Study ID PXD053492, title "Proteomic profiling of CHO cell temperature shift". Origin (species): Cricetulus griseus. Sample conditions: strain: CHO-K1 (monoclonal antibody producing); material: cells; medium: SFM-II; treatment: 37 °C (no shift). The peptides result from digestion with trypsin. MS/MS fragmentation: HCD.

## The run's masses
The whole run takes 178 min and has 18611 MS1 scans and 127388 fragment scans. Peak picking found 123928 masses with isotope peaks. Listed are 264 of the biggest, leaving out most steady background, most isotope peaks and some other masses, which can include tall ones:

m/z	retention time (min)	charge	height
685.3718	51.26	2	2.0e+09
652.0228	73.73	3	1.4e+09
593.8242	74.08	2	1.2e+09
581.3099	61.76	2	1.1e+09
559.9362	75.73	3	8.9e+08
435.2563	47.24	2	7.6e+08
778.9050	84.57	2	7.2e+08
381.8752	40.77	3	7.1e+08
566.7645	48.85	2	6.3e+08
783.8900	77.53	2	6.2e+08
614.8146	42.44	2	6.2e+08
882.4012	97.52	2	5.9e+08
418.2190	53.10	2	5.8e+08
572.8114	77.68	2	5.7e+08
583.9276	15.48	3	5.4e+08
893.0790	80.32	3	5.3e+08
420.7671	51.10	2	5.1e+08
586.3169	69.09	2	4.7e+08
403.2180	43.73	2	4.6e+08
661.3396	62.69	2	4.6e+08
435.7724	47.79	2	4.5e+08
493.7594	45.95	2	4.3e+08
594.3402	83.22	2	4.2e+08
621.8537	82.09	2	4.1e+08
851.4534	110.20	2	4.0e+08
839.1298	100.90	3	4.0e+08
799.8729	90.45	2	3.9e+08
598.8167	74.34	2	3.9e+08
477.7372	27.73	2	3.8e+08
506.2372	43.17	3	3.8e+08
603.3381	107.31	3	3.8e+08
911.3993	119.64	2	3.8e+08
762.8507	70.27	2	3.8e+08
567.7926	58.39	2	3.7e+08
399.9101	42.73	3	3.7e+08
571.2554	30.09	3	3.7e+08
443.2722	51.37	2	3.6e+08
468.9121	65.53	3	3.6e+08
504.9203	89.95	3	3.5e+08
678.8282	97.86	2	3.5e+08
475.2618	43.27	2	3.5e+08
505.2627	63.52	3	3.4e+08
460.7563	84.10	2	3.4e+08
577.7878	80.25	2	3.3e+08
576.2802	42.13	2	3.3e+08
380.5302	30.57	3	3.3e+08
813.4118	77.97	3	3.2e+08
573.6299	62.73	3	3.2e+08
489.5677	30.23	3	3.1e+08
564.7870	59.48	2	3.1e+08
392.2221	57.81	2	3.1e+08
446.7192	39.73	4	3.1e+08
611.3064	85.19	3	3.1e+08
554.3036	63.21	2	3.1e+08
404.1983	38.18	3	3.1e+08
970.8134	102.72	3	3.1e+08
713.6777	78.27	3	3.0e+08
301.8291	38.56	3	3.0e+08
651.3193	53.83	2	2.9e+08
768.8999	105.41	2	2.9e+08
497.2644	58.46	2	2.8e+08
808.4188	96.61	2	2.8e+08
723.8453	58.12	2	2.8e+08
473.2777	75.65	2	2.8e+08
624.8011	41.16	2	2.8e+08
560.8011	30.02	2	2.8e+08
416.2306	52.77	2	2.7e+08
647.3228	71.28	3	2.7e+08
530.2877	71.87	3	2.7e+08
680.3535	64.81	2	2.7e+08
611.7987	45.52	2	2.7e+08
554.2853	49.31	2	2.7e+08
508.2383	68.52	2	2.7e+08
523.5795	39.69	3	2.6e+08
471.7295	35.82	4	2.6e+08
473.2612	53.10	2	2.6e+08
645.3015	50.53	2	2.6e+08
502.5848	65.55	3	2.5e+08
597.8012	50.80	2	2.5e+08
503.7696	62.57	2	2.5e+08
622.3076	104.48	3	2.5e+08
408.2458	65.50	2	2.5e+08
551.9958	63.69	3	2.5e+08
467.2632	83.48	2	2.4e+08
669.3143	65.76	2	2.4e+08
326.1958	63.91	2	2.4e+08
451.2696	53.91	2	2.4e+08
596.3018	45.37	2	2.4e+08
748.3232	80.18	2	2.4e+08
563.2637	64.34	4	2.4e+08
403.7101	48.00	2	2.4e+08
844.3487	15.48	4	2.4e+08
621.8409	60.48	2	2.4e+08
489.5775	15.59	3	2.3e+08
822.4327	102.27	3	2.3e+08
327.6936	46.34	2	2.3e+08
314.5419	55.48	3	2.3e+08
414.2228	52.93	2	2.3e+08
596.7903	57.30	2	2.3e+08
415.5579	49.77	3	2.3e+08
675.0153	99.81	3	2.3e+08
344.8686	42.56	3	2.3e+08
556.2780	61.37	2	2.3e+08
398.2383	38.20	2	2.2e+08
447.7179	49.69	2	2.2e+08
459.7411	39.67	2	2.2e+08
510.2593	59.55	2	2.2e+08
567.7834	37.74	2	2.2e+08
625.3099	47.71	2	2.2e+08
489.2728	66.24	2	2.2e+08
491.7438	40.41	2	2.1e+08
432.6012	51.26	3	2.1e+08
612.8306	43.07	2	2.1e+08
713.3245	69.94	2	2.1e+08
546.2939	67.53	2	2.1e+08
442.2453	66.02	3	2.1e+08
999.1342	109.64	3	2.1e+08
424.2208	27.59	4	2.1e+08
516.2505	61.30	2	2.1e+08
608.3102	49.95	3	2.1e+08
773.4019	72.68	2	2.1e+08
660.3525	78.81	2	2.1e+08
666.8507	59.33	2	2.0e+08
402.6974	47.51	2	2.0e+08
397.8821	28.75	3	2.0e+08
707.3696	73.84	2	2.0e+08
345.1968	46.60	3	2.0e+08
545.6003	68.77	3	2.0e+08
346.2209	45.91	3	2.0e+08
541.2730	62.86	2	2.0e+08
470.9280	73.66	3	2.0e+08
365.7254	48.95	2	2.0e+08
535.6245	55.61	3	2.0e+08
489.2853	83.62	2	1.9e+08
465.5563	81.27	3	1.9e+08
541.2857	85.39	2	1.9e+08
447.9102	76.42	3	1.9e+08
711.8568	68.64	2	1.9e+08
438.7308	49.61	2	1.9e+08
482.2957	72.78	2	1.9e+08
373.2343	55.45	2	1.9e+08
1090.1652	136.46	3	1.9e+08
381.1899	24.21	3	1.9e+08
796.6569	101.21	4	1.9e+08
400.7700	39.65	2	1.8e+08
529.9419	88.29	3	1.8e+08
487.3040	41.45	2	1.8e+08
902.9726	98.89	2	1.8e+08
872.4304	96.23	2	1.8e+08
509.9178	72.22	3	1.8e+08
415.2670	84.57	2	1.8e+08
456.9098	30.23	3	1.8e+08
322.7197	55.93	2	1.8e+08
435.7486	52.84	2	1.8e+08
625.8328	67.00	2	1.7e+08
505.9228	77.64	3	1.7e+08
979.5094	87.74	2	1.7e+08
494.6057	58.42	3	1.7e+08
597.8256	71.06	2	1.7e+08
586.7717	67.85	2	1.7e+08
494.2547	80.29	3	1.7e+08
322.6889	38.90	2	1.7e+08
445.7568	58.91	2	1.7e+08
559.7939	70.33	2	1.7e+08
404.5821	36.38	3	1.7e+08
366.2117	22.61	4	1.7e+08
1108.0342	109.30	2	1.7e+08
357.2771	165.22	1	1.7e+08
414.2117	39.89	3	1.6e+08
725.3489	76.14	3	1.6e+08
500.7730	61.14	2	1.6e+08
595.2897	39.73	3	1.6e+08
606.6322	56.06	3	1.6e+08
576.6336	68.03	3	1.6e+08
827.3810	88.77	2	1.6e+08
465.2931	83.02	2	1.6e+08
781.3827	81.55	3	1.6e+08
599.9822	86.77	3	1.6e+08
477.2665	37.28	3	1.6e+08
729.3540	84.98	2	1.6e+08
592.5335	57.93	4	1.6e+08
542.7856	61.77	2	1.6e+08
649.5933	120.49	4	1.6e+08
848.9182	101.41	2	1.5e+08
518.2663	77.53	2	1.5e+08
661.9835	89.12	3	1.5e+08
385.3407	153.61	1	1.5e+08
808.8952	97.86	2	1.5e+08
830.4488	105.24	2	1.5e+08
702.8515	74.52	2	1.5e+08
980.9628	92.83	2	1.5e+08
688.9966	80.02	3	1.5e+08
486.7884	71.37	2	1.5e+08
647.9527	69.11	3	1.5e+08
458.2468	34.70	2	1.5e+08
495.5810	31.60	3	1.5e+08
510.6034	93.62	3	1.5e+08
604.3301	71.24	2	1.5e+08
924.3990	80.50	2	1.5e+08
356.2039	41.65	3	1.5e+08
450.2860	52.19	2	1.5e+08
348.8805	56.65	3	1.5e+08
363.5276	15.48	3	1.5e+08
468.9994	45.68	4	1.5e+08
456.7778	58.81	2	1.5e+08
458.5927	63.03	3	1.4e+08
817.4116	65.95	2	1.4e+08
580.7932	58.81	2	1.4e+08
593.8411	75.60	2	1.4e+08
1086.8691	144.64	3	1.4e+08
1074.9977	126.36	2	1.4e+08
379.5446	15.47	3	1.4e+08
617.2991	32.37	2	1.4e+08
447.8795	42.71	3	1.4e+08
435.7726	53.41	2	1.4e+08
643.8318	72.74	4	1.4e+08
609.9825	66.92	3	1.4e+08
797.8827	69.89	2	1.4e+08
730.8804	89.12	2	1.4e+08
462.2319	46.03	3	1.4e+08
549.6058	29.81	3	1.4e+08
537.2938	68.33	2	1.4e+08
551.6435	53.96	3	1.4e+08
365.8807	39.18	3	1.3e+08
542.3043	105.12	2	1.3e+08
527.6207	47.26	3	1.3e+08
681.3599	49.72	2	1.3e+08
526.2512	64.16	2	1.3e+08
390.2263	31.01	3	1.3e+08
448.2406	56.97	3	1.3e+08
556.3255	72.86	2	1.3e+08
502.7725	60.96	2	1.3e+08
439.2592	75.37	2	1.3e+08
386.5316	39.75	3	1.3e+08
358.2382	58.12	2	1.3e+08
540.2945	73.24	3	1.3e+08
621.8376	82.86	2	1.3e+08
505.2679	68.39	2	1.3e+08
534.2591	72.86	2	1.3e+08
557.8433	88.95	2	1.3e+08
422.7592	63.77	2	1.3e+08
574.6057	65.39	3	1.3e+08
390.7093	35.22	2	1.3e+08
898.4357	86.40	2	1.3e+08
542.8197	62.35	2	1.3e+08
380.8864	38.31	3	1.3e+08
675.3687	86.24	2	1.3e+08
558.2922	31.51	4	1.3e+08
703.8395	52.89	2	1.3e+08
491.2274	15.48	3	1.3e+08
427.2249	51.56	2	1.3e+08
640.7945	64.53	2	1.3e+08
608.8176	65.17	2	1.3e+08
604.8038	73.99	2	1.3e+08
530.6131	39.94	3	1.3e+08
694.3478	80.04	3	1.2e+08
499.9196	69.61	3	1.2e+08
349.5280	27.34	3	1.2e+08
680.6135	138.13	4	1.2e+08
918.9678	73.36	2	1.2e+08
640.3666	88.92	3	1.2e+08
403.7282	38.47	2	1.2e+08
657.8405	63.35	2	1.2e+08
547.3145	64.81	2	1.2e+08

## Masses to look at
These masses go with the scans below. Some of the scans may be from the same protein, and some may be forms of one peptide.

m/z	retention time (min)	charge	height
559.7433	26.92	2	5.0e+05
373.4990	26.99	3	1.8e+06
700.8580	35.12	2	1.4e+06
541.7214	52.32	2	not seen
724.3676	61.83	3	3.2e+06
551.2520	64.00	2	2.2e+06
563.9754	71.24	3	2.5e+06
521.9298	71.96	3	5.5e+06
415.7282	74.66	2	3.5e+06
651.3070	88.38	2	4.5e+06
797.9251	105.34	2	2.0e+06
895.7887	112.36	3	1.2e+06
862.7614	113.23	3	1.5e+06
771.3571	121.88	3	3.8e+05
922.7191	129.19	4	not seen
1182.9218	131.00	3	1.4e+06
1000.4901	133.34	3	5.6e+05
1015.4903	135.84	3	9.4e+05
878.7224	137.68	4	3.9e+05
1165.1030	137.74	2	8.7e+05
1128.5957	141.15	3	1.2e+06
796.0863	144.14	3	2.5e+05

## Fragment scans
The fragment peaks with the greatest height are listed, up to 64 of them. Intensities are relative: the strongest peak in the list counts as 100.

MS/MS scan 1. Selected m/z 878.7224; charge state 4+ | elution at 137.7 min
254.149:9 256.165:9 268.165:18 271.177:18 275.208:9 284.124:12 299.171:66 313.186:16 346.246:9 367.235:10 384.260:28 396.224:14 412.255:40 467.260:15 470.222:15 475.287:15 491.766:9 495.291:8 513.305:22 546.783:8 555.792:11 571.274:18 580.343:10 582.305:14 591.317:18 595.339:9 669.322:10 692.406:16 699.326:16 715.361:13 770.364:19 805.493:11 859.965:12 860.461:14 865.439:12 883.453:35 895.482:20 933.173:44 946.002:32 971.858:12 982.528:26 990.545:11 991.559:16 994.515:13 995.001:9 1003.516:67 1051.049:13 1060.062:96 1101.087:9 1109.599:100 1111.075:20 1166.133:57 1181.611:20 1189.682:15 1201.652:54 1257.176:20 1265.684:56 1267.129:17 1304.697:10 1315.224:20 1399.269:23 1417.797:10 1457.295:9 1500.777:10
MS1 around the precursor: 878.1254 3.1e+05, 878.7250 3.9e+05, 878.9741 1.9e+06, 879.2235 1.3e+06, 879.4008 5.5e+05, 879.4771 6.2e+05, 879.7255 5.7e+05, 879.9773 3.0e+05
Annotated peaks: y2+ +KK (275.208) | y3+ +A (346.246) | y4+ +E (475.287) | y9+ (990.545) | y11+ +KA (1189.682) | y11++ (595.339) | y12+ +D (1304.697) | y13+ +L (1417.797) | y16++ +SDV (859.965) | y17++ +A (895.482) | y18++ +T (946.002) | y19++ +D (1003.516) | y20++ +L (1060.062) | y21++ +V (1109.599) | y22++ +I (1166.133) | y23++ +A (1201.652) | y24++ +Q (1265.684) | y25++ +V (1315.224) | y27++ +PA (1399.269) | y27+++ (933.173) | b4+ (299.171) | b5+ +L (412.255) | b6+ +T (513.305) | b8+ +SD (715.361) | b10+ +PA (883.453) | b11+ +V (982.528) | b13+ +QA (1181.611) | y19-H2O++ (994.515) | y19-NH3++ (995.001) | y20-H2O++ (1051.049) | y21-NH3++ (1101.087) | y24-NH3++ (1257.176) | b6-H2O+ (495.291) | b10-H2O+ (865.439) | a4+ (271.177) | a5+ (384.260) | internal AAL (256.165) | internal PAV (268.165) | internal DPA (284.124) | internal QAI (313.186) | internal PAVQ (396.224) | internal PAVQA (467.260) | internal PAVQAI (580.343) | y16++ M+1 (860.461)
Peptide call: GVAALTSDPAVQAIVLDTASDVLDKASSLIDEAKK
Confidence: 0.99
From: Talin 1 (Tln1, A0A8C2MVT2)

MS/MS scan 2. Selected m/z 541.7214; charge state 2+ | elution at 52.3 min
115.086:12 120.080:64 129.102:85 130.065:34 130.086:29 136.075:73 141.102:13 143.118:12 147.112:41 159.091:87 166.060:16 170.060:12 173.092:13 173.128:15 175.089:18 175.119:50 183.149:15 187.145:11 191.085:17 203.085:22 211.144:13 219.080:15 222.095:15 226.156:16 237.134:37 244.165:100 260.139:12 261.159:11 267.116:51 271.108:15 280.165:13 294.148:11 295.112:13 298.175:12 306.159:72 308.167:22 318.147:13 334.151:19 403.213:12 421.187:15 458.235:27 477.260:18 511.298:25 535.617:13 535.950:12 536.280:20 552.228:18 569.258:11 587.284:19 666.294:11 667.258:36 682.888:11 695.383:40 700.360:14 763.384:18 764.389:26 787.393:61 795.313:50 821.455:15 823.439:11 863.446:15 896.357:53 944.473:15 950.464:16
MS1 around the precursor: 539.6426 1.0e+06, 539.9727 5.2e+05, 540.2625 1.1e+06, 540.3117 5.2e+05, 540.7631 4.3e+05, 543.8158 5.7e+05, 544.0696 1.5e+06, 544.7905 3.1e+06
Annotated peaks: y1+ +R (175.119) | y2+ +M (306.159) | y3+ +D (421.187) | y4+ +M (552.228) | y5+ +D (667.258) | y6+ +Q (795.313) | y7+ +T (896.357) | a2+ (260.139) | imm(W) (159.091)
Peptide call: WTQDMDMR
Confidence: 0.99
From: Beta-glucuronidase (Gusb, A0A9J7G0H5)
Apparently also in the isolation window: MYSIEPADR (2+, m/z 541.25): b2+ (295.112) | y4+ (458.235) | y6+ (700.360) | y7+ (787.393) | y8+ (950.464)

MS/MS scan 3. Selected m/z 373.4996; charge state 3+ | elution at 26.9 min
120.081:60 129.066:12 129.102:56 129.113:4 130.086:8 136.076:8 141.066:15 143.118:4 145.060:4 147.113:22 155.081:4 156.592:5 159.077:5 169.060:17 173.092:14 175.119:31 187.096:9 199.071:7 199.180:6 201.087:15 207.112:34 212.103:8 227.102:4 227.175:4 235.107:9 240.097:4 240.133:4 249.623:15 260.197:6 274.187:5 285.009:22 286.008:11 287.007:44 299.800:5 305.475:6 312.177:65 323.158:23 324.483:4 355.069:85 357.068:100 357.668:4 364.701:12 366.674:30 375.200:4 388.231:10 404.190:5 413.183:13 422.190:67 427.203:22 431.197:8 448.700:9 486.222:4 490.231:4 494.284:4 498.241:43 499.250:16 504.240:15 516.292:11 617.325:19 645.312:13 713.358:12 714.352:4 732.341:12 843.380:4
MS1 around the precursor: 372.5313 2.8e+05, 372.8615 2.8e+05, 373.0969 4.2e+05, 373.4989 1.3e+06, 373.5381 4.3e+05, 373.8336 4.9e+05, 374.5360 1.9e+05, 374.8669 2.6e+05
Annotated peaks: y1+ +R (175.119) | y2+ +H (312.177) | y2++ (156.592) | y3+ +D (427.203) | y4+ +A (498.241) | y4++ (249.623) | y5+ +F (645.312) | y5++ (323.158) | y6+ +S (732.341) | y6++ (366.674) | y7++ +E (431.197) | y6-H2O++ (357.668) | y7-H2O+ (843.380) | y7-H2O++ (422.190) | y9-H2O++ (486.222) | b2-H2O+ (169.060) | b3-H2O+ (240.097) | a2+ (159.077) | imm(F) (120.081) | imm(R) (129.113)
Peptide call: EGAESFADHR
Confidence: 0.99
From: Talin 1 (Tln1, A0A8C2MVT2)

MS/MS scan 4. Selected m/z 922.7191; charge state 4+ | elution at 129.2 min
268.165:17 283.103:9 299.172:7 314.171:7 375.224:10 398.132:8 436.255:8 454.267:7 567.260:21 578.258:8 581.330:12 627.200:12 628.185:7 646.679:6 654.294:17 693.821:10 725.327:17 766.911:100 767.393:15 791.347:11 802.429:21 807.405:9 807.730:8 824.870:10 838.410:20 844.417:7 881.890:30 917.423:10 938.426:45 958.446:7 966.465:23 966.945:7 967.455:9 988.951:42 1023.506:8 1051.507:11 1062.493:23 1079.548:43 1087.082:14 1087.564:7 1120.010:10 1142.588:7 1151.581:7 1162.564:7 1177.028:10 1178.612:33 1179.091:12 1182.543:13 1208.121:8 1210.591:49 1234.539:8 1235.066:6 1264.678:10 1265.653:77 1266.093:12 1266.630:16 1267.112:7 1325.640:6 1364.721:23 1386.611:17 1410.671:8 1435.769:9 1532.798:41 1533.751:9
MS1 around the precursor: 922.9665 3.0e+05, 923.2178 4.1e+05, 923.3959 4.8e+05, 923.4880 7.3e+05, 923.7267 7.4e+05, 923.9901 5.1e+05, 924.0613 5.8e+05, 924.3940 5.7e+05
Annotated peaks: y3+ +KDI (375.224) | y20++ (1210.591) | y20+++ (807.405) | b3+ +LNA (299.172) | y21-NH3++ (1266.093) | b15-H2O+ (1532.798) | b18-NH3++ (966.465)
Peptide call: LNATNIELATVQPGQNFHM(ox)FTKEELEEVIKDI
Confidence: 0.60
Alternatives: none of these - 0.40
From: Proteasome subunit alpha type (Psma5, A0A061IPM3), if the peptide is right
Apparently also in the isolation window: ELAPAVSVLQLFC(cam)SSPK (2+, m/z 923.49): b3+ (314.171) | y5+ (578.258) | b6+ (581.330) | y6+ (725.327) | y7+ (838.410) | y11+ (1265.653) | y12+ (1364.721) | y13+ (1435.769)

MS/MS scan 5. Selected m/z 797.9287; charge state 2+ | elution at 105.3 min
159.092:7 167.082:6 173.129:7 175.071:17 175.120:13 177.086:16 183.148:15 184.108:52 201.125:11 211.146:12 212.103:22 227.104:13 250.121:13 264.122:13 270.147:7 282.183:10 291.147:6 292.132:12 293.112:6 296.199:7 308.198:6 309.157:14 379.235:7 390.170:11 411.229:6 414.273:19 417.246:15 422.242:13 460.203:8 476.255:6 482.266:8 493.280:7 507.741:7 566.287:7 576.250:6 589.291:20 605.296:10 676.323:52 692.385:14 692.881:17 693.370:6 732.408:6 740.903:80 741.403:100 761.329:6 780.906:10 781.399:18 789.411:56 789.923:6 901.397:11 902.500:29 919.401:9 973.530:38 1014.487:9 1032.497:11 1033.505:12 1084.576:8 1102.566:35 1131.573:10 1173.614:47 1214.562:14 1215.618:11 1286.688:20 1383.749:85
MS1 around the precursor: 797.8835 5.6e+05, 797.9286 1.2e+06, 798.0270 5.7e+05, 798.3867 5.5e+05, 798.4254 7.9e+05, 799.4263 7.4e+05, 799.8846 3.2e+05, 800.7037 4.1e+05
Annotated peaks: y1+ +R (175.120) | y3+ +LE (417.246) | y5+ +GD (589.291) | y6+ +S (676.323) | y7+ +L (789.411) | y8+ +L (902.500) | y9+ +A (973.530) | y10+ +E (1102.566) | y11+ +A (1173.614) | y12+ +L (1286.688) | y13+ +P (1383.749) | y13++ (692.385) | y14++ +P (740.903) | b2+ +NP (212.103) | b3+ +P (309.157) | b4+ +L (422.242) | b5+ +A (493.280) | b7+ +EA (693.370) | y10-H2O+ (1084.576) | b3-H2O+ (291.147) | b3-NH3+ (292.132) | b5-NH3+ (476.255) | b6-NH3+ (605.296) | a2+ (184.108) | internal LS-CO (173.129) | internal PL-CO (183.148) | internal LS (201.125) | internal PL (211.146) | internal PLA (282.183) | internal PPL (308.198) | internal PPLA (379.235) | y13++ M+1 (692.881) | y14++ M+1 (741.403)
Peptide call: NPPLAEALLSGDLER
Confidence: 0.90
From: DNA-damage inducible protein 2 (LOC100753562, A0A8C2QPC3)

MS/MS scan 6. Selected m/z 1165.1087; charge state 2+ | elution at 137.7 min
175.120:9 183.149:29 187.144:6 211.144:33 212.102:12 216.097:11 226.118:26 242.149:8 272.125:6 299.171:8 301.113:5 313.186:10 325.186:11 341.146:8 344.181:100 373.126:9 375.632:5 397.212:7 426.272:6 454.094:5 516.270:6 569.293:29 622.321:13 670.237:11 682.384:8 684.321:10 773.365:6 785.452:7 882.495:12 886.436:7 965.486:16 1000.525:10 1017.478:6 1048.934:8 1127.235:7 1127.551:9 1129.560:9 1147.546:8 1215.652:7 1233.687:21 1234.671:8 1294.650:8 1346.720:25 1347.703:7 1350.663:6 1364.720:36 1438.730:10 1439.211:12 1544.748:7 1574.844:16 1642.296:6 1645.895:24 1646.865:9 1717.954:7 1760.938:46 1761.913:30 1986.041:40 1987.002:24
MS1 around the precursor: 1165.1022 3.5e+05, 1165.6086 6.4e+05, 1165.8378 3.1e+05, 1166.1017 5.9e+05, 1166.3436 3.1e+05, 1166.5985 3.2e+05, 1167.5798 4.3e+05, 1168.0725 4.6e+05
Annotated peaks: y3+ +PLD (344.181) | y5+ +PQ (569.293) | y6+ +D (684.321) | y9+ +PIA (965.486) | b3+ +ALQ (313.186) | b4+ +L (426.272) | b8+ (882.495) | b11+ +LHT (1233.687) | b12+ +M (1364.720) | b14+ +PI (1574.844) | b15+ +A (1645.895) | b16+ +D (1760.938) | b18+ +PQ (1986.041) | b12-H2O+ (1346.720) | b12-NH3+ (1347.703) | internal PI-CO (183.149) | internal PI (211.144) | internal PQ (226.118) | internal LQ (242.149) | internal DPQ (341.146) | internal PIADPQ (622.321)
Peptide call: ALQLLDEVLHTMPIADPQPLD
Confidence: 0.90
From: Mothers against decapentaplegic homolog (Smad4, A0A061IE76)

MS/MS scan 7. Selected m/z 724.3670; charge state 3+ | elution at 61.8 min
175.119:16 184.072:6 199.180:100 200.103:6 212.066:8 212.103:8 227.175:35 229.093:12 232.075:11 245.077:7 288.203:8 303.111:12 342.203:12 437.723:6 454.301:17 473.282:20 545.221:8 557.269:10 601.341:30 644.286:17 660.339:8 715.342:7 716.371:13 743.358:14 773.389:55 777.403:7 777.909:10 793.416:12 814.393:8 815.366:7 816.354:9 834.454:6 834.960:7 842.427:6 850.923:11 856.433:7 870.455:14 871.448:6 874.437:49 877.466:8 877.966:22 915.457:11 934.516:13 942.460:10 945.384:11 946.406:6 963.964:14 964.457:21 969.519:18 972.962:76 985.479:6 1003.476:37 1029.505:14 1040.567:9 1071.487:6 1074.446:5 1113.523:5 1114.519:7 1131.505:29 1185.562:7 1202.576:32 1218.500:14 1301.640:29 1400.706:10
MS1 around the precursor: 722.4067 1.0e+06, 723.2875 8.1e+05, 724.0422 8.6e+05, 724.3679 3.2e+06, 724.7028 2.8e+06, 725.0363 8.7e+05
Annotated peaks: y1+ +R (175.119) | y2+ +L (288.203) | y4+ +GQ (473.282) | y5+ +Q (601.341) | y6+ +D (716.371) | y7+ +G (773.389) | y8+ +T (874.437) | y8++ (437.723) | y9+ +E (1003.476) | y11+ +AQ (1202.576) | y12+ +V (1301.640) | y13+ +V (1400.706) | y15++ +GK (793.416) | y16++ +D (850.923) | y17++ +E (915.457) | y18++ +D (972.962) | y19++ +L (1029.505) | b2+ +LL (227.175) | b3+ +D (342.203) | b8+ (870.455) | b9+ +V (969.519) | b10+ +A (1040.567) | b18++ (942.460) | y8-H2O+ (856.433) | y9-H2O+ (985.479) | y10-H2O+ (1113.523) | y10-NH3+ (1114.519) | y10-H2O++ (557.269) | y11-NH3+ (1185.562) | y16-NH3++ (842.427) | y18-H2O++ (963.964) | y18-NH3++ (964.457) | a2+ (199.180) | internal AQ (200.103) | internal DE (245.077)
Peptide call: LLDEDGKVVAQETGDQGQLR
Confidence: 0.99
From: Beta-glucuronidase (Gusb, A0A9J7G0H5)

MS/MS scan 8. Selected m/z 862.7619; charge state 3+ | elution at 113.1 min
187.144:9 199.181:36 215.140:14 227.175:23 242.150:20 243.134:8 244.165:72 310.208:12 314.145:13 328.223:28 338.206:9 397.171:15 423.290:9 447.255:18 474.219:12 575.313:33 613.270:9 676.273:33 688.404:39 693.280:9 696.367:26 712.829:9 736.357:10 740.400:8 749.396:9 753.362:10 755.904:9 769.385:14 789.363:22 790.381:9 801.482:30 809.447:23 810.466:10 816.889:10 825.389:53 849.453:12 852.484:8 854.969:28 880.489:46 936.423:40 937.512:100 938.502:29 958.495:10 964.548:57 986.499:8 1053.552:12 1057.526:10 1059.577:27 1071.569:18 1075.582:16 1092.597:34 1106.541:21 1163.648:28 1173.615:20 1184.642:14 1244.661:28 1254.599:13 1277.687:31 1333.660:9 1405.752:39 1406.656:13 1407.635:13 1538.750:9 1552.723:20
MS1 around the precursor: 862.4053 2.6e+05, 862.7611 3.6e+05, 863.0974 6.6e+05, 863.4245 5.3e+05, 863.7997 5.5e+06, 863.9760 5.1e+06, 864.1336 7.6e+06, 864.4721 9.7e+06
Annotated peaks: y2+ +PK (244.165) | y4+ +DD (474.219) | y6+ +SD (676.273) | y7+ +L (789.363) | y8+ +F (936.423) | y10+ +GL (1106.541) | y14+ (1552.723) | y15++ +P (825.389) | b6+ (696.367) | b7+ +L (809.447) | b8+ +A (880.489) | b9+ +G (937.512) | b13+ (1333.660) | b15++ +FG (769.385) | internal LAG (242.150) | internal PPSD (397.171)
Peptide call: ERIPEALAGPPSDFGLFLSDDDPK
Confidence: 0.99
From: Talin 1 (Tln1, A0A8C2MVT2)

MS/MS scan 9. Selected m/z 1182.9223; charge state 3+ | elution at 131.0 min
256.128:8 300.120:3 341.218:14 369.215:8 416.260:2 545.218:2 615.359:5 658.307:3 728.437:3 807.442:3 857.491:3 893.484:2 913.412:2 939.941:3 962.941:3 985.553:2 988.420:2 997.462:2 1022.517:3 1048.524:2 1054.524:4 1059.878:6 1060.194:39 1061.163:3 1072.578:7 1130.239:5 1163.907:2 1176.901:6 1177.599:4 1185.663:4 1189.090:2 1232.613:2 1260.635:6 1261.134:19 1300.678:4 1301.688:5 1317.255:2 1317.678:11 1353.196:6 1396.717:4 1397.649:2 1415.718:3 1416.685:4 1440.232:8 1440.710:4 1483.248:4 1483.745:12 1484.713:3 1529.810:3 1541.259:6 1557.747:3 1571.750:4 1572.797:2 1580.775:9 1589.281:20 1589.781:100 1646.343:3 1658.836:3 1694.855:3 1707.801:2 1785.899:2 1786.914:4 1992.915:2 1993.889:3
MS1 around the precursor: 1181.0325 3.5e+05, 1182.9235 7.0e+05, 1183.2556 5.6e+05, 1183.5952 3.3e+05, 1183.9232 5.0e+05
Annotated peaks: no assignments
Peptide call: unknown

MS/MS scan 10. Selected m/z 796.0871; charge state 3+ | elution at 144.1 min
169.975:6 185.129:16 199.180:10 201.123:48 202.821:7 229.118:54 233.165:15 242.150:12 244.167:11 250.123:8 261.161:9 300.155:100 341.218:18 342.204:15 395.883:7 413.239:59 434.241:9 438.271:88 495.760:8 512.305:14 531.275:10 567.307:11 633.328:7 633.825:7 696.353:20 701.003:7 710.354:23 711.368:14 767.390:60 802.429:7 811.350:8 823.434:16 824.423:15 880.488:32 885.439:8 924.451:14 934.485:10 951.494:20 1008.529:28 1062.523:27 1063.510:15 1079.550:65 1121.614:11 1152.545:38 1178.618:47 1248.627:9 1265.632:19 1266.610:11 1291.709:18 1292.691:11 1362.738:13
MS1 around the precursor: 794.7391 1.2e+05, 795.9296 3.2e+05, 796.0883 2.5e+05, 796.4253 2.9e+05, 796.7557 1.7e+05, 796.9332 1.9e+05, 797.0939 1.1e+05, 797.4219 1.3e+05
Annotated peaks: y2+ +PK (244.167) | y3+ +P (341.218) | y4+ +P (438.271) | y5+ +E (567.307) | y6+ +E (696.353) | y7+ +A (767.390) | y8+ +L (880.488) | y9+ +Q (1008.529) | y10+ +L (1121.614) | b2+ +FL (261.161) | b8+ (811.350) | b9+ +L (924.451) | b11+ +LD (1152.545) | b12+ +L (1265.632) | y9-H2O++ (495.760) | a2+ (233.165)
Peptide call: FLGSDGSFLLDLLQLAEEPPPK
Confidence: 0.99
From: Nicotinate phosphoribosyltransferase (H671_2g6375, A0A061IGU8)

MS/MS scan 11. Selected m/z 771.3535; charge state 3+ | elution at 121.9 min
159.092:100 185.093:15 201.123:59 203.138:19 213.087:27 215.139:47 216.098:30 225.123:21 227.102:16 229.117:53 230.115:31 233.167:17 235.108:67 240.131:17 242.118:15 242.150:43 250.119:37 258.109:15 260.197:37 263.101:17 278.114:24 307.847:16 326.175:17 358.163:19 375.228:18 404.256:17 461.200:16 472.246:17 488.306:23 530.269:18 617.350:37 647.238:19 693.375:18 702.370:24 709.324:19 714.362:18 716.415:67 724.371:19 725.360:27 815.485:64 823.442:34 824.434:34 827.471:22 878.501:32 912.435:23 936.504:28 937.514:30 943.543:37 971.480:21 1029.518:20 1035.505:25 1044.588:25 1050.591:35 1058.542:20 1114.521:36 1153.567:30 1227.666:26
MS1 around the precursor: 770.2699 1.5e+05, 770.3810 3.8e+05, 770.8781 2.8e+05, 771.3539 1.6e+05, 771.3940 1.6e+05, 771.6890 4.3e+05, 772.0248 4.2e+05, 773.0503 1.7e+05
Annotated peaks: y2+ +LK (260.197) | y4+ +LD (488.306) | y5+ +E (617.350) | y6+ +V (716.415) | y7+ +V (815.485) | y8+ +Q (943.543) | y9+ +T (1044.588) | y12++ +PDF (702.370) | b2+ +DF (263.101) | a2+ (235.108) | internal PDFT (461.200)
Peptide call: DFNDSSQDPDFTQVVELDLK
Confidence: 0.99
From: Cytoplasmic aconitate hydratase (H671_2g6033, A0A061IHU7)

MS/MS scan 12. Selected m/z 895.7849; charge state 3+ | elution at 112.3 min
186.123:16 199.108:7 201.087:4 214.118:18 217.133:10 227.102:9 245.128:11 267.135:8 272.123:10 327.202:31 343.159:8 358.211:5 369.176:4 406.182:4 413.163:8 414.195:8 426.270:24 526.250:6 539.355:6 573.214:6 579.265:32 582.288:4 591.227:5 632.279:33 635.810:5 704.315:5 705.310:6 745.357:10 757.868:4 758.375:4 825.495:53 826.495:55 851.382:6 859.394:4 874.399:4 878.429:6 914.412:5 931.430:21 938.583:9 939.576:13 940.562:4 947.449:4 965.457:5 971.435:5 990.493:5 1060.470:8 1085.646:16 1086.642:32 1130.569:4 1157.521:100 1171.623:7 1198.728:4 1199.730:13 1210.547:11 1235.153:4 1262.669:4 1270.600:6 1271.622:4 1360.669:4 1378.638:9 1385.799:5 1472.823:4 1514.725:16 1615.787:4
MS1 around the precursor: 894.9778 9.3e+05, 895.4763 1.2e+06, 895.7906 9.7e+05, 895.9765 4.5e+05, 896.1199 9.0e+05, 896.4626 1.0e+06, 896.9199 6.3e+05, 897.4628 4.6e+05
Annotated peaks: y3+ +C(cam)AR (406.182) | y5+ +PE (632.279) | y6+ +L (745.357) | y7+ +E (874.399) | y8+ +G (931.430) | y9+ +E (1060.470) | y10+ +P (1157.521) | y10++ (579.265) | y11+ +L (1270.600) | y11++ (635.810) | y13+ +PF (1514.725) | y13++ (757.868) | y14+ +T (1615.787) | b2+ +NV (214.118) | b3+ +L (327.202) | b4+ +V (426.270) | b5+ +I (539.355) | b12+ (1171.623) | y8-NH3+ (914.412) | a2+ (186.123) | internal TP (199.108) | internal PF-CO (217.133) | internal PE (227.102) | internal PF (245.128) | internal PFL (358.211) | internal PEGE (413.163) | internal SQTP (414.195) | internal PEGEL (526.250) | y13++ M+1 (758.375)
Peptide call: NVLVIGTTGSQTPFLPEGELPEC(cam)AR
Confidence: 0.99
From: DNA-damage inducible protein 2 (LOC100753562, A0A8C2QPC3)
Apparently also in the isolation window: TSESGEIFIPVLNINR (2+, m/z 894.98): b6+ (591.227) | y7+ (825.495) | b8+ (851.382) | y9+ (1085.646) | y10+ (1198.728)

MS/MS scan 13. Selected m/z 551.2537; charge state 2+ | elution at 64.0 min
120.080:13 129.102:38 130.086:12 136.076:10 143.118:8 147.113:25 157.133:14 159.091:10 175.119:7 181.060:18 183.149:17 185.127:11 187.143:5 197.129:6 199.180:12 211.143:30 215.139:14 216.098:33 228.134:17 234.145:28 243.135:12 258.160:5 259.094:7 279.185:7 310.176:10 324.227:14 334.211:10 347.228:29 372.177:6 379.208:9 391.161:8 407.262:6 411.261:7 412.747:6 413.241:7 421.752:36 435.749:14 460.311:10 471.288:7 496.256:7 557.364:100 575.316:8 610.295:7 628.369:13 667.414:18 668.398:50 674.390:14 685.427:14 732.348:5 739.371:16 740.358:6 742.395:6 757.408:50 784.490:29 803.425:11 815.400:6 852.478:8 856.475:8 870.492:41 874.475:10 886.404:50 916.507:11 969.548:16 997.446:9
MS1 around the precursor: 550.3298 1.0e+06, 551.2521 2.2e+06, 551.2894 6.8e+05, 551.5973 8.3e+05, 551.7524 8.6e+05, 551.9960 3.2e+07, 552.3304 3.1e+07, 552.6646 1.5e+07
Annotated peaks: y1+ +K (147.113) | y2+ +Y (310.176) | y3+ +W (496.256) | y4+ +N (610.295) | y6+ +FE (886.404) | b2+ +SQ (216.098) | y1-H2O+ (129.102) | y1-NH3+ (130.086) | y7-NH3+ (997.446) | imm(F) (120.080) | imm(Y) (136.076) | imm(W) (159.091)
Peptide call: SQFENWYK
Confidence: 0.99
From: Beta-glucuronidase (Gusb, A0A9J7G0H5)
Apparently also in the isolation window: KKELEEIVQPIISK (3+, m/z 552.00): y2+ (234.145) | y3+ (347.228) | y4+ (460.311) | y5+ (557.364) | b5+ (628.369) | y6+ (685.427) | b6+ (757.408) | y7+ (784.490) | b7+ (870.492)

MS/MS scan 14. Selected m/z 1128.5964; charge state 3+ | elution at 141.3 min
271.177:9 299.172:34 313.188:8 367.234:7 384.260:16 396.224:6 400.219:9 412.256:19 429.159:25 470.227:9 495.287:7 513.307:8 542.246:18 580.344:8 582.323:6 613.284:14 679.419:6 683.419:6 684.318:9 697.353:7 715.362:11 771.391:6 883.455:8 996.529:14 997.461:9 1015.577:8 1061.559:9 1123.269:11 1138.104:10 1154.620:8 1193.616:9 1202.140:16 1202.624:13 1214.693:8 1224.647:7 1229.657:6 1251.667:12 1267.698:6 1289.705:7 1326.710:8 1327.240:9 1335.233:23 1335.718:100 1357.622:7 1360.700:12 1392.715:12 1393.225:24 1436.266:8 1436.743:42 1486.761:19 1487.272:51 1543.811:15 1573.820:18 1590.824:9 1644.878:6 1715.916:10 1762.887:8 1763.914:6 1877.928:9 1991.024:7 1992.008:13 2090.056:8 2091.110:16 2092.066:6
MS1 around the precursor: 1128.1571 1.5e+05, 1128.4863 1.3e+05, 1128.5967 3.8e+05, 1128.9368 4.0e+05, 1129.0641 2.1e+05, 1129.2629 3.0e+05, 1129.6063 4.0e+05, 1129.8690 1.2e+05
Against scan 1, this peptide measures about 128.09 Da lighter. Shared peaks include scan 1's b4+, b5+, b6+, b8+ and b10+. Shifted by that mass, divided by the ion's charge: that scan's y13+ to 1289.705 (y12+ here), y27++ to 1335.233 (y26++ here).
Annotated peaks: y12+ (1289.705) | y15+ +SDV (1590.824) | y17+ +TA (1762.887) | y18+ +D (1877.928) | y19+ +L (1991.024) | y20+ +V (2090.056) | y26++ (1335.233) | y27++ +D (1392.715) | y28++ +S (1436.266) | y29++ +T (1486.761) | b4+ (299.172) | b5+ +L (412.256) | b6+ +T (513.307) | b8+ +SD (715.362) | b10+ +PA (883.455) | y15-NH3+ (1573.820) | y26-NH3++ (1326.710) | b6-H2O+ (495.287) | b7-H2O+ (582.323) | b8-H2O+ (697.353) | a4+ (271.177) | a5+ (384.260) | internal QAI (313.188) | internal PAVQ (396.224) | internal PAVQAI (580.344) | y27++ M+1 (1393.225) | y29++ M+1 (1487.272)
Peptide call: GVAALTSDPAVQAIVLDTASDVLDKASSLIDEAK
Confidence: 0.90
From: Talin 1 (Tln1, A0A8C2MVT2)

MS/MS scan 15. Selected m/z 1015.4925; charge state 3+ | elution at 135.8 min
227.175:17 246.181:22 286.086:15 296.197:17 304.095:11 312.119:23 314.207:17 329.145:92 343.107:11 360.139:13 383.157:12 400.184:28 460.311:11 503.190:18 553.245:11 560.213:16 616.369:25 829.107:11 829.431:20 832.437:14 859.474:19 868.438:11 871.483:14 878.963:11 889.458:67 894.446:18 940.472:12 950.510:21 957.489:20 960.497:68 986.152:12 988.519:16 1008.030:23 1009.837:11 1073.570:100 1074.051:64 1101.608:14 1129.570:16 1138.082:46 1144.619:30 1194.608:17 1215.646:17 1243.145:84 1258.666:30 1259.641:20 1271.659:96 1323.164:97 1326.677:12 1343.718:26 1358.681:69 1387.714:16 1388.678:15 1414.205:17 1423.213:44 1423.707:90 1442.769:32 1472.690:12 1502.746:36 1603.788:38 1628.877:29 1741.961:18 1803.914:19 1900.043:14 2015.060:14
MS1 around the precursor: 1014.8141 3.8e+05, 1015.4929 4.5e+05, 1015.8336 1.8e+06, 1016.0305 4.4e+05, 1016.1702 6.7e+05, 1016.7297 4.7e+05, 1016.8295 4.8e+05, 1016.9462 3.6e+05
Annotated peaks: y2+ +VK (246.181) | y5+ +LQE (616.369) | y7+ +KD (859.474) | y8+ +E (988.519) | y9+ +L (1101.608) | y10+ +N (1215.646) | y11+ +Q (1343.718) | y12+ +V (1442.769) | y14+ +SV (1628.877) | y15+ +L (1741.961) | y15++ (871.483) | y17+ +SA (1900.043) | y17++ (950.510) | y18+ +D (2015.060) | y18++ (1008.030) | y19++ +M (1073.570) | y20++ +E (1138.082) | y21++ +L (1194.608) | y22++ +P (1243.145) | y23++ +G (1271.659) | y24++ +C (1323.164) | y25++ +A (1358.681) | y26++ +E (1423.213) | b3+ +AQE (329.145) | b4+ +A (400.184) | b5+ +C (503.190) | b6+ +G (560.213) | y11-NH3+ (1326.677) | y20-NH3++ (1129.570) | y26-H2O++ (1414.205) | b3-NH3+ (312.119) | b4-NH3+ (383.157) | parent-NH3+++ (1009.837) | internal EAC-H2O (286.086) | internal EAC (304.095) | y26++ M+1 (1423.707)
Peptide call: AQEACGPLEMDSALSVVQNLEKDLQEVK
Confidence: 0.99
From: Talin 1 (Tln1, A0A8C2MVT2)

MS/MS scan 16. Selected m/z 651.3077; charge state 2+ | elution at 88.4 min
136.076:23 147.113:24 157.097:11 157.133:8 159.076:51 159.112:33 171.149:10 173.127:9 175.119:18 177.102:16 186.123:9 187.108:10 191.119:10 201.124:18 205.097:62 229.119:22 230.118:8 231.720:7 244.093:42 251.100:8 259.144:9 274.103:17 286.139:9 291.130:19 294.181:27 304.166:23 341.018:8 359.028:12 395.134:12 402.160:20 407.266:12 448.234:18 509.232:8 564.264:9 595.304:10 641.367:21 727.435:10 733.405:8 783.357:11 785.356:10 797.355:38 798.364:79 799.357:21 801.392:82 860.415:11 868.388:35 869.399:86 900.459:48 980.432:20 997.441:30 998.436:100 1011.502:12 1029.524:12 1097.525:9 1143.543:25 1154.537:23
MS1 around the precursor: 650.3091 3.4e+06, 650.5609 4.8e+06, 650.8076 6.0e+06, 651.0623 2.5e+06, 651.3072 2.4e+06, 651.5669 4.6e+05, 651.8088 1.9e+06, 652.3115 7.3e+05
Annotated peaks: y1+ +K (147.113) | y2+ +F (294.181) | y3+ +L (407.266) | y5+ +SF (641.367) | y6+ +C(cam) (801.392) | y7+ +V (900.459) | y9+ +DQ (1143.543) | b2+ +SA (159.076) | b3+ +D (274.103) | b4+ +Q (402.160) | y8-NH3+ (1011.502) | internal C(cam)SF (395.134)
Peptide call: SADQVC(cam)SFLFK
Confidence: 0.90
From: E3 ubiquitin-protein ligase RNF113A (LOC100751742, G3HNI2)
Apparently also in the isolation window: FGVEAFSDC(cam)LR (2+, m/z 650.80): y1+ (175.119) | b2+ (205.097) | b3+ (304.166) | y3+ (448.234) | y6+ (797.355) | y8+ (997.441)

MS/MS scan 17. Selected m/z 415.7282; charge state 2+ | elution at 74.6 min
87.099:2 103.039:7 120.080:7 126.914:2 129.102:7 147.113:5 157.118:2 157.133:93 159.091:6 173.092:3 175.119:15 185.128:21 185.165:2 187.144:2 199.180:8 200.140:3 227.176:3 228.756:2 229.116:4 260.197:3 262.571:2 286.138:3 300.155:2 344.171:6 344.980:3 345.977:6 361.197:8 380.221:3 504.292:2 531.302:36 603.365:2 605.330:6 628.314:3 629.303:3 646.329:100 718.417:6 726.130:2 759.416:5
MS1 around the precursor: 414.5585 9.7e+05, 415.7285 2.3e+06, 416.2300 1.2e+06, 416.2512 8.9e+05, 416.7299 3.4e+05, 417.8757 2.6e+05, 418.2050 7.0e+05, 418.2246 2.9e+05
Annotated peaks: y1+ +R (175.119) | y2+ +W (361.197) | y4+ +GL (531.302) | y5+ +D (646.329) | y6+ +L (759.416) | b2+ +AL (185.128) | b3+ +D (300.155) | y2-NH3+ (344.171) | y5-H2O+ (628.314) | y5-NH3+ (629.303) | a2+ (157.133) | internal LD (229.116) | internal LDG (286.138) | imm(W) (159.091)
Peptide call: ALDGLWR
Confidence: 0.99
From: Beta-glucuronidase (Gusb, A0A9J7G0H5)

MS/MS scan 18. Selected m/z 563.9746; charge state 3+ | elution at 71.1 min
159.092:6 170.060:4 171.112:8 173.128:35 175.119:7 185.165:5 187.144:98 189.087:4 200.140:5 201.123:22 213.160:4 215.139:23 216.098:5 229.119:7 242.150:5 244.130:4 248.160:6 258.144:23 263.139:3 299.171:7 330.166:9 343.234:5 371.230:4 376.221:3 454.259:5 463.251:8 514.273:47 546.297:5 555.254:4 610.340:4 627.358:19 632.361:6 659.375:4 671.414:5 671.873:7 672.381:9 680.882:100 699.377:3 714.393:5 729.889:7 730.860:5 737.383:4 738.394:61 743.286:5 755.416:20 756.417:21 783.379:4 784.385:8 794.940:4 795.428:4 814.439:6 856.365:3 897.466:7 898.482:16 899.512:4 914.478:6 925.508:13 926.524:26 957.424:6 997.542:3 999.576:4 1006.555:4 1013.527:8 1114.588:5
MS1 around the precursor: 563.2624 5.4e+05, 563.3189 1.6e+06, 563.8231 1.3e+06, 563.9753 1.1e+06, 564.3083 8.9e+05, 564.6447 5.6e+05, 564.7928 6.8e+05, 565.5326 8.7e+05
Annotated peaks: y2+ +TK (248.160) | y4+ +TN (463.251) | y9+ (1006.555) | y11++ +TR (632.361) | y12++ +P (680.882) | y12+++ (454.259) | y13++ +D (738.394) | y14++ +L (794.940) | b2+ +TL (215.139) | b3+ +D (330.166) | y12-H2O++ (671.873) | y13-NH3++ (729.889) | a2+ (187.144) | internal TN (216.098) | internal LD (229.119) | y12-H2O++ M+1 (672.381)
Peptide call: TLDPTRPVTFVTNTK
Confidence: 0.99
From: Beta-glucuronidase (Gusb, A0A9J7G0H5)
Apparently also in the isolation window: SLGLQLPGGQR (2+, m/z 563.32): y1+ (175.119) | b2+ (201.123) | b3+ (258.144) | b4+ (371.230) | y5+ (514.273) | y6+ (627.358) | y7+ (755.416)

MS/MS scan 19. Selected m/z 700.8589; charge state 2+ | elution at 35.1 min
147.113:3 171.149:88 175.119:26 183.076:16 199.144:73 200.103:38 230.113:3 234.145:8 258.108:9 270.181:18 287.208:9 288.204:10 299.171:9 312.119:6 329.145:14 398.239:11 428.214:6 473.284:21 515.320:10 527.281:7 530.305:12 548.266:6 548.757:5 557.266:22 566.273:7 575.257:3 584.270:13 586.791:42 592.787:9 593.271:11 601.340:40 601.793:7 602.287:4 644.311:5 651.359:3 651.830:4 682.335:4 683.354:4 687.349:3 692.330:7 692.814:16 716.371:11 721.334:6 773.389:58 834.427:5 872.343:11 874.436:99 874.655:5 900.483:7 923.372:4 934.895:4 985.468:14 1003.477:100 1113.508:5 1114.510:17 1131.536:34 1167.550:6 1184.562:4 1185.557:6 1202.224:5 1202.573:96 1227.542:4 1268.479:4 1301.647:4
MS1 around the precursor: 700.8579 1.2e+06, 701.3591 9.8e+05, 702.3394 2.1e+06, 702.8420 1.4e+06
Compared with scan 7, this peptide measures about 770.38 Da lighter. Shared peaks include that scan's y4+, y5+, y6+, y7+, y8+, y9+, y11+ and y12+. Moved by the same mass: scan 7's b9+ to 199.144 (b2+ here).
Annotated peaks: y1+ +R (175.119) | y2+ +L (288.204) | y4+ +GQ (473.284) | y5+ +Q (601.340) | y6+ +D (716.371) | y7+ +G (773.389) | y8+ +T (874.436) | y9+ +E (1003.477) | y10+ +Q (1131.536) | y10++ (566.273) | y11+ +A (1202.573) | y11++ (601.793) | y12+ +V (1301.647) | b2+ +VV (199.144) | b3+ +A (270.181) | b4+ +Q (398.239) | b5+ +E (527.281) | b11+ (1113.508) | y10-NH3+ (1114.510) | y10-H2O++ (557.266) | y11-H2O+ (1184.562) | y11-NH3+ (1185.557) | y11-H2O++ (592.787) | y11-NH3++ (593.271) | a2+ (171.149) | internal AQ (200.103) | internal QE-CO (230.113) | internal QE (258.108) | internal VAQ (299.171) | internal AQE (329.145) | internal VAQE (428.214)
Peptide call: VVAQETGDQGQLR
Confidence: 0.99
From: Beta-glucuronidase (Gusb, A0A9J7G0H5)

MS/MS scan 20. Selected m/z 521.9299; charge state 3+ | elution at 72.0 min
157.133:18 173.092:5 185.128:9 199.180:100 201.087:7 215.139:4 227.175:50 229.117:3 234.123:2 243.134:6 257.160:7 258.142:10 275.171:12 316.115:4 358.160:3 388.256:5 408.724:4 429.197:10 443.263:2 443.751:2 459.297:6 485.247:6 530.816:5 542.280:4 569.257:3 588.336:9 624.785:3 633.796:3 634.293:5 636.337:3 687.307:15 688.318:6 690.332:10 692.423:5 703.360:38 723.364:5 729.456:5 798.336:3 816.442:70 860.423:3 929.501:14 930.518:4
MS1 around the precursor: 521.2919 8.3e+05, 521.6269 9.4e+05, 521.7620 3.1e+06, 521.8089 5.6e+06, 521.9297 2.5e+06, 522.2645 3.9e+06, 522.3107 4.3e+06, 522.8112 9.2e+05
Annotated peaks: y2+ +QK (275.171) | y5+ +VFD (636.337) | y6+ +S (723.364) | y7+ +H (860.423) | y10++ +ENY (633.796) | y11++ +L (690.332) | b2+ +AL (185.128) | y2-H2O+ (257.160) | y2-NH3+ (258.142) | y10-H2O++ (624.785) | a2+ (157.133) | y10++ M+1 (634.293)
Peptide call: ALLENYHSVFDQK
Confidence: 0.99
From: Beta-glucuronidase (Gusb, A0A9J7G0H5)
Apparently also in the isolation window: LLIDEAIQK (2+, m/z 521.81): b2+ (227.175) | y3+ (388.256) | y5+ (588.336) | y6+ (703.360) | y7+ (816.442)

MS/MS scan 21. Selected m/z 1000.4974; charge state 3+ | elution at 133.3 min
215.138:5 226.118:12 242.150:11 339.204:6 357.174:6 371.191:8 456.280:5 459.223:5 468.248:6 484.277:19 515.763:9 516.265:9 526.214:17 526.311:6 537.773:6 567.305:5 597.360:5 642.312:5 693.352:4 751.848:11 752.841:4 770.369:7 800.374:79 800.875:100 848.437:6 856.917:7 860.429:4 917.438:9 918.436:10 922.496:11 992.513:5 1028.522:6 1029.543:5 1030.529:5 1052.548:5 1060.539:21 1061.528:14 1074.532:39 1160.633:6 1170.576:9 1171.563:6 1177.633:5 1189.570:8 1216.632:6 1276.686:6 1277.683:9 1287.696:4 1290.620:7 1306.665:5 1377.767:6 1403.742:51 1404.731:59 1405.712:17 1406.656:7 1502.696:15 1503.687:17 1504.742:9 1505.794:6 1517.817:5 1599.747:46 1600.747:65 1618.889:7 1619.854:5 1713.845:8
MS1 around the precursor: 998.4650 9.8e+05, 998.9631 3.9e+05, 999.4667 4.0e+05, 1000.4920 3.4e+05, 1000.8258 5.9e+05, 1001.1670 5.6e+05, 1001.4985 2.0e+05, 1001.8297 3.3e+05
Annotated peaks: y6+ (848.437) | y8+ +PE (1074.532) | y8++ (537.773) | y9+ +D (1189.570) | y10+ +T (1290.620) | y12+ +PD (1502.696) | y12++ (751.848) | y13+ +P (1599.747) | y13++ (800.374) | y14++ +L (856.917) | b2+ +LQ (242.150) | b3+ +D (357.174) | b6+ +ADV (642.312) | b7+ +Q (770.369) | b8+ +F (917.438) | b9+ +L (1030.529) | b5-NH3+ (526.214) | b11-H2O+ (1170.576) | b11-NH3+ (1171.563) | y13++ M+1 (800.875) | b8+ M+1 (918.436) | y12+ M+1 (1503.687) | y13+ M+1 (1600.747)
Peptide call: LQDADVQFLASVLPPDTDPEFFEHLR
Confidence: 0.99
From: Nicotinate phosphoribosyltransferase (H671_2g6375, A0A061IGU8)
Apparently also in the isolation window: LAADLLPFVPSMTLGEVAR (2+, m/z 1000.54): b4+ (371.191) | b5+ (484.277) | b6+ (597.360) | y13+ (1403.742)

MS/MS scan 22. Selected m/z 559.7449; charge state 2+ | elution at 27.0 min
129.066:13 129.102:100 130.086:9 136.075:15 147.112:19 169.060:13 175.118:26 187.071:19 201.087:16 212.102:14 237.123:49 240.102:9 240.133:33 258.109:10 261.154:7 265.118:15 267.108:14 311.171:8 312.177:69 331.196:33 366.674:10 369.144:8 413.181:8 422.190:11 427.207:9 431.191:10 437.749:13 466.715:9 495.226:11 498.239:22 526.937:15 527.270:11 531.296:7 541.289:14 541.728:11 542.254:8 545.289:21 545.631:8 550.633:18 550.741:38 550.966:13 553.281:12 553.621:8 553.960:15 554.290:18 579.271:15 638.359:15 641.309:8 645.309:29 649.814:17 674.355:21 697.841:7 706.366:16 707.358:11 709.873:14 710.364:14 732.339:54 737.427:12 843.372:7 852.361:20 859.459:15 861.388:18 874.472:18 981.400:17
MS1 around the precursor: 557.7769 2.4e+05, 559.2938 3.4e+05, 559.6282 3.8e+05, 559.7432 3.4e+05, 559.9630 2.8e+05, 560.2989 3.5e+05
The same neutral mass as scan 3, at another charge and at about the same time. The peaks in common include scan 3's y1+, y2+, y3+, y4+, y5+, y6+, y6++ and y7++.
Annotated peaks: y1+ +R (175.118) | y2+ +H (312.177) | y3+ +D (427.207) | y4+ +A (498.239) | y5+ +F (645.309) | y6+ +S (732.339) | y6++ (366.674) | y7+ +E (861.388) | y7++ (431.191) | y8++ +A (466.715) | y9++ +G (495.226) | b2+ +EG (187.071) | b3+ +A (258.109) | y7-H2O+ (843.372) | y7-H2O++ (422.190) | b2-H2O+ (169.060) | b3-H2O+ (240.102) | b4-H2O+ (369.144) | parent-H2O++ (550.741)
Peptide call: EGAESFADHR
Confidence: 0.99
From: Talin 1 (Tln1, A0A8C2MVT2)

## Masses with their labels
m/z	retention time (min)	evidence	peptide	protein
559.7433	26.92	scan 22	EGAESFADHR	Tln1
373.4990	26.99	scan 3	EGAESFADHR	Tln1
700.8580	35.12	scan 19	VVAQETGDQGQLR	Gusb
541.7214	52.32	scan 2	WTQDMDMR	Gusb
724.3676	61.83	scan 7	LLDEDGKVVAQETGDQGQLR	Gusb
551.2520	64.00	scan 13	SQFENWYK	Gusb
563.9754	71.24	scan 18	TLDPTRPVTFVTNTK	Gusb
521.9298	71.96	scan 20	ALLENYHSVFDQK	Gusb
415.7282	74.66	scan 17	ALDGLWR	Gusb
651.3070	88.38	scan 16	SADQVC(cam)SFLFK	E3 ubiquitin-protein ligase RNF113A (G3HNI2)
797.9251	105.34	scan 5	NPPLAEALLSGDLER	DNA-damage inducible protein 2 (A0A8C2QPC3)
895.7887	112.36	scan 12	NVLVIGTTGSQTPFLPEGELPEC(cam)AR	DNA-damage inducible protein 2 (A0A8C2QPC3)
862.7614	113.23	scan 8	ERIPEALAGPPSDFGLFLSDDDPK	Tln1
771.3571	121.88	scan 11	DFNDSSQDPDFTQVVELDLK	Cytoplasmic aconitate hydratase (A0A061IHU7)
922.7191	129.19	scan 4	LNATNIELATVQPGQNFHM(ox)FTKEELEEVIKDI (uncertain)	Psma5, if the peptide is right
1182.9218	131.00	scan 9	not assigned	-
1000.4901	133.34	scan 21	LQDADVQFLASVLPPDTDPEFFEHLR	Nicotinate phosphoribosyltransferase (A0A061IGU8)
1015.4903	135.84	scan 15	AQEACGPLEMDSALSVVQNLEKDLQEVK	Tln1
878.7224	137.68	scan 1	GVAALTSDPAVQAIVLDTASDVLDKASSLIDEAKK	Tln1
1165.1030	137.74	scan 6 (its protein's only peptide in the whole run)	ALQLLDEVLHTMPIADPQPLD	Smad4 (rests on one peptide)
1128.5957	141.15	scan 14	GVAALTSDPAVQAIVLDTASDVLDKASSLIDEAK	Tln1
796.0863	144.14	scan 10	FLGSDGSFLLDLLQLAEEPPPK	Nicotinate phosphoribosyltransferase (A0A061IGU8)

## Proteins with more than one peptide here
- Scans 1, 3, 8, 14, 15 and 22: 5 peptides of Talin 1 (Tln1, A0A8C2MVT2). These scans cover residues 34-57, 1041-1068, 1137-1171 and 2007-2016 of its 2541 residues.
- Scans 2, 7, 13, 17, 18, 19 and 20: 7 peptides of Beta-glucuronidase (Gusb, A0A9J7G0H5). These scans cover residues 47-53, 127-134, 277-296, 496-510, 547-554 and 588-600 of its 676 residues.
- Scans 5 and 12: 2 peptides of DNA-damage inducible protein 2 (LOC100753562, A0A8C2QPC3). These scans cover residues 156-170 and 339-363 of its 991 residues.
- Scans 10 and 21: 2 peptides of Nicotinate phosphoribosyltransferase (H671_2g6375, A0A061IGU8). These scans cover residues 70-95 and 424-445 of its 973 residues.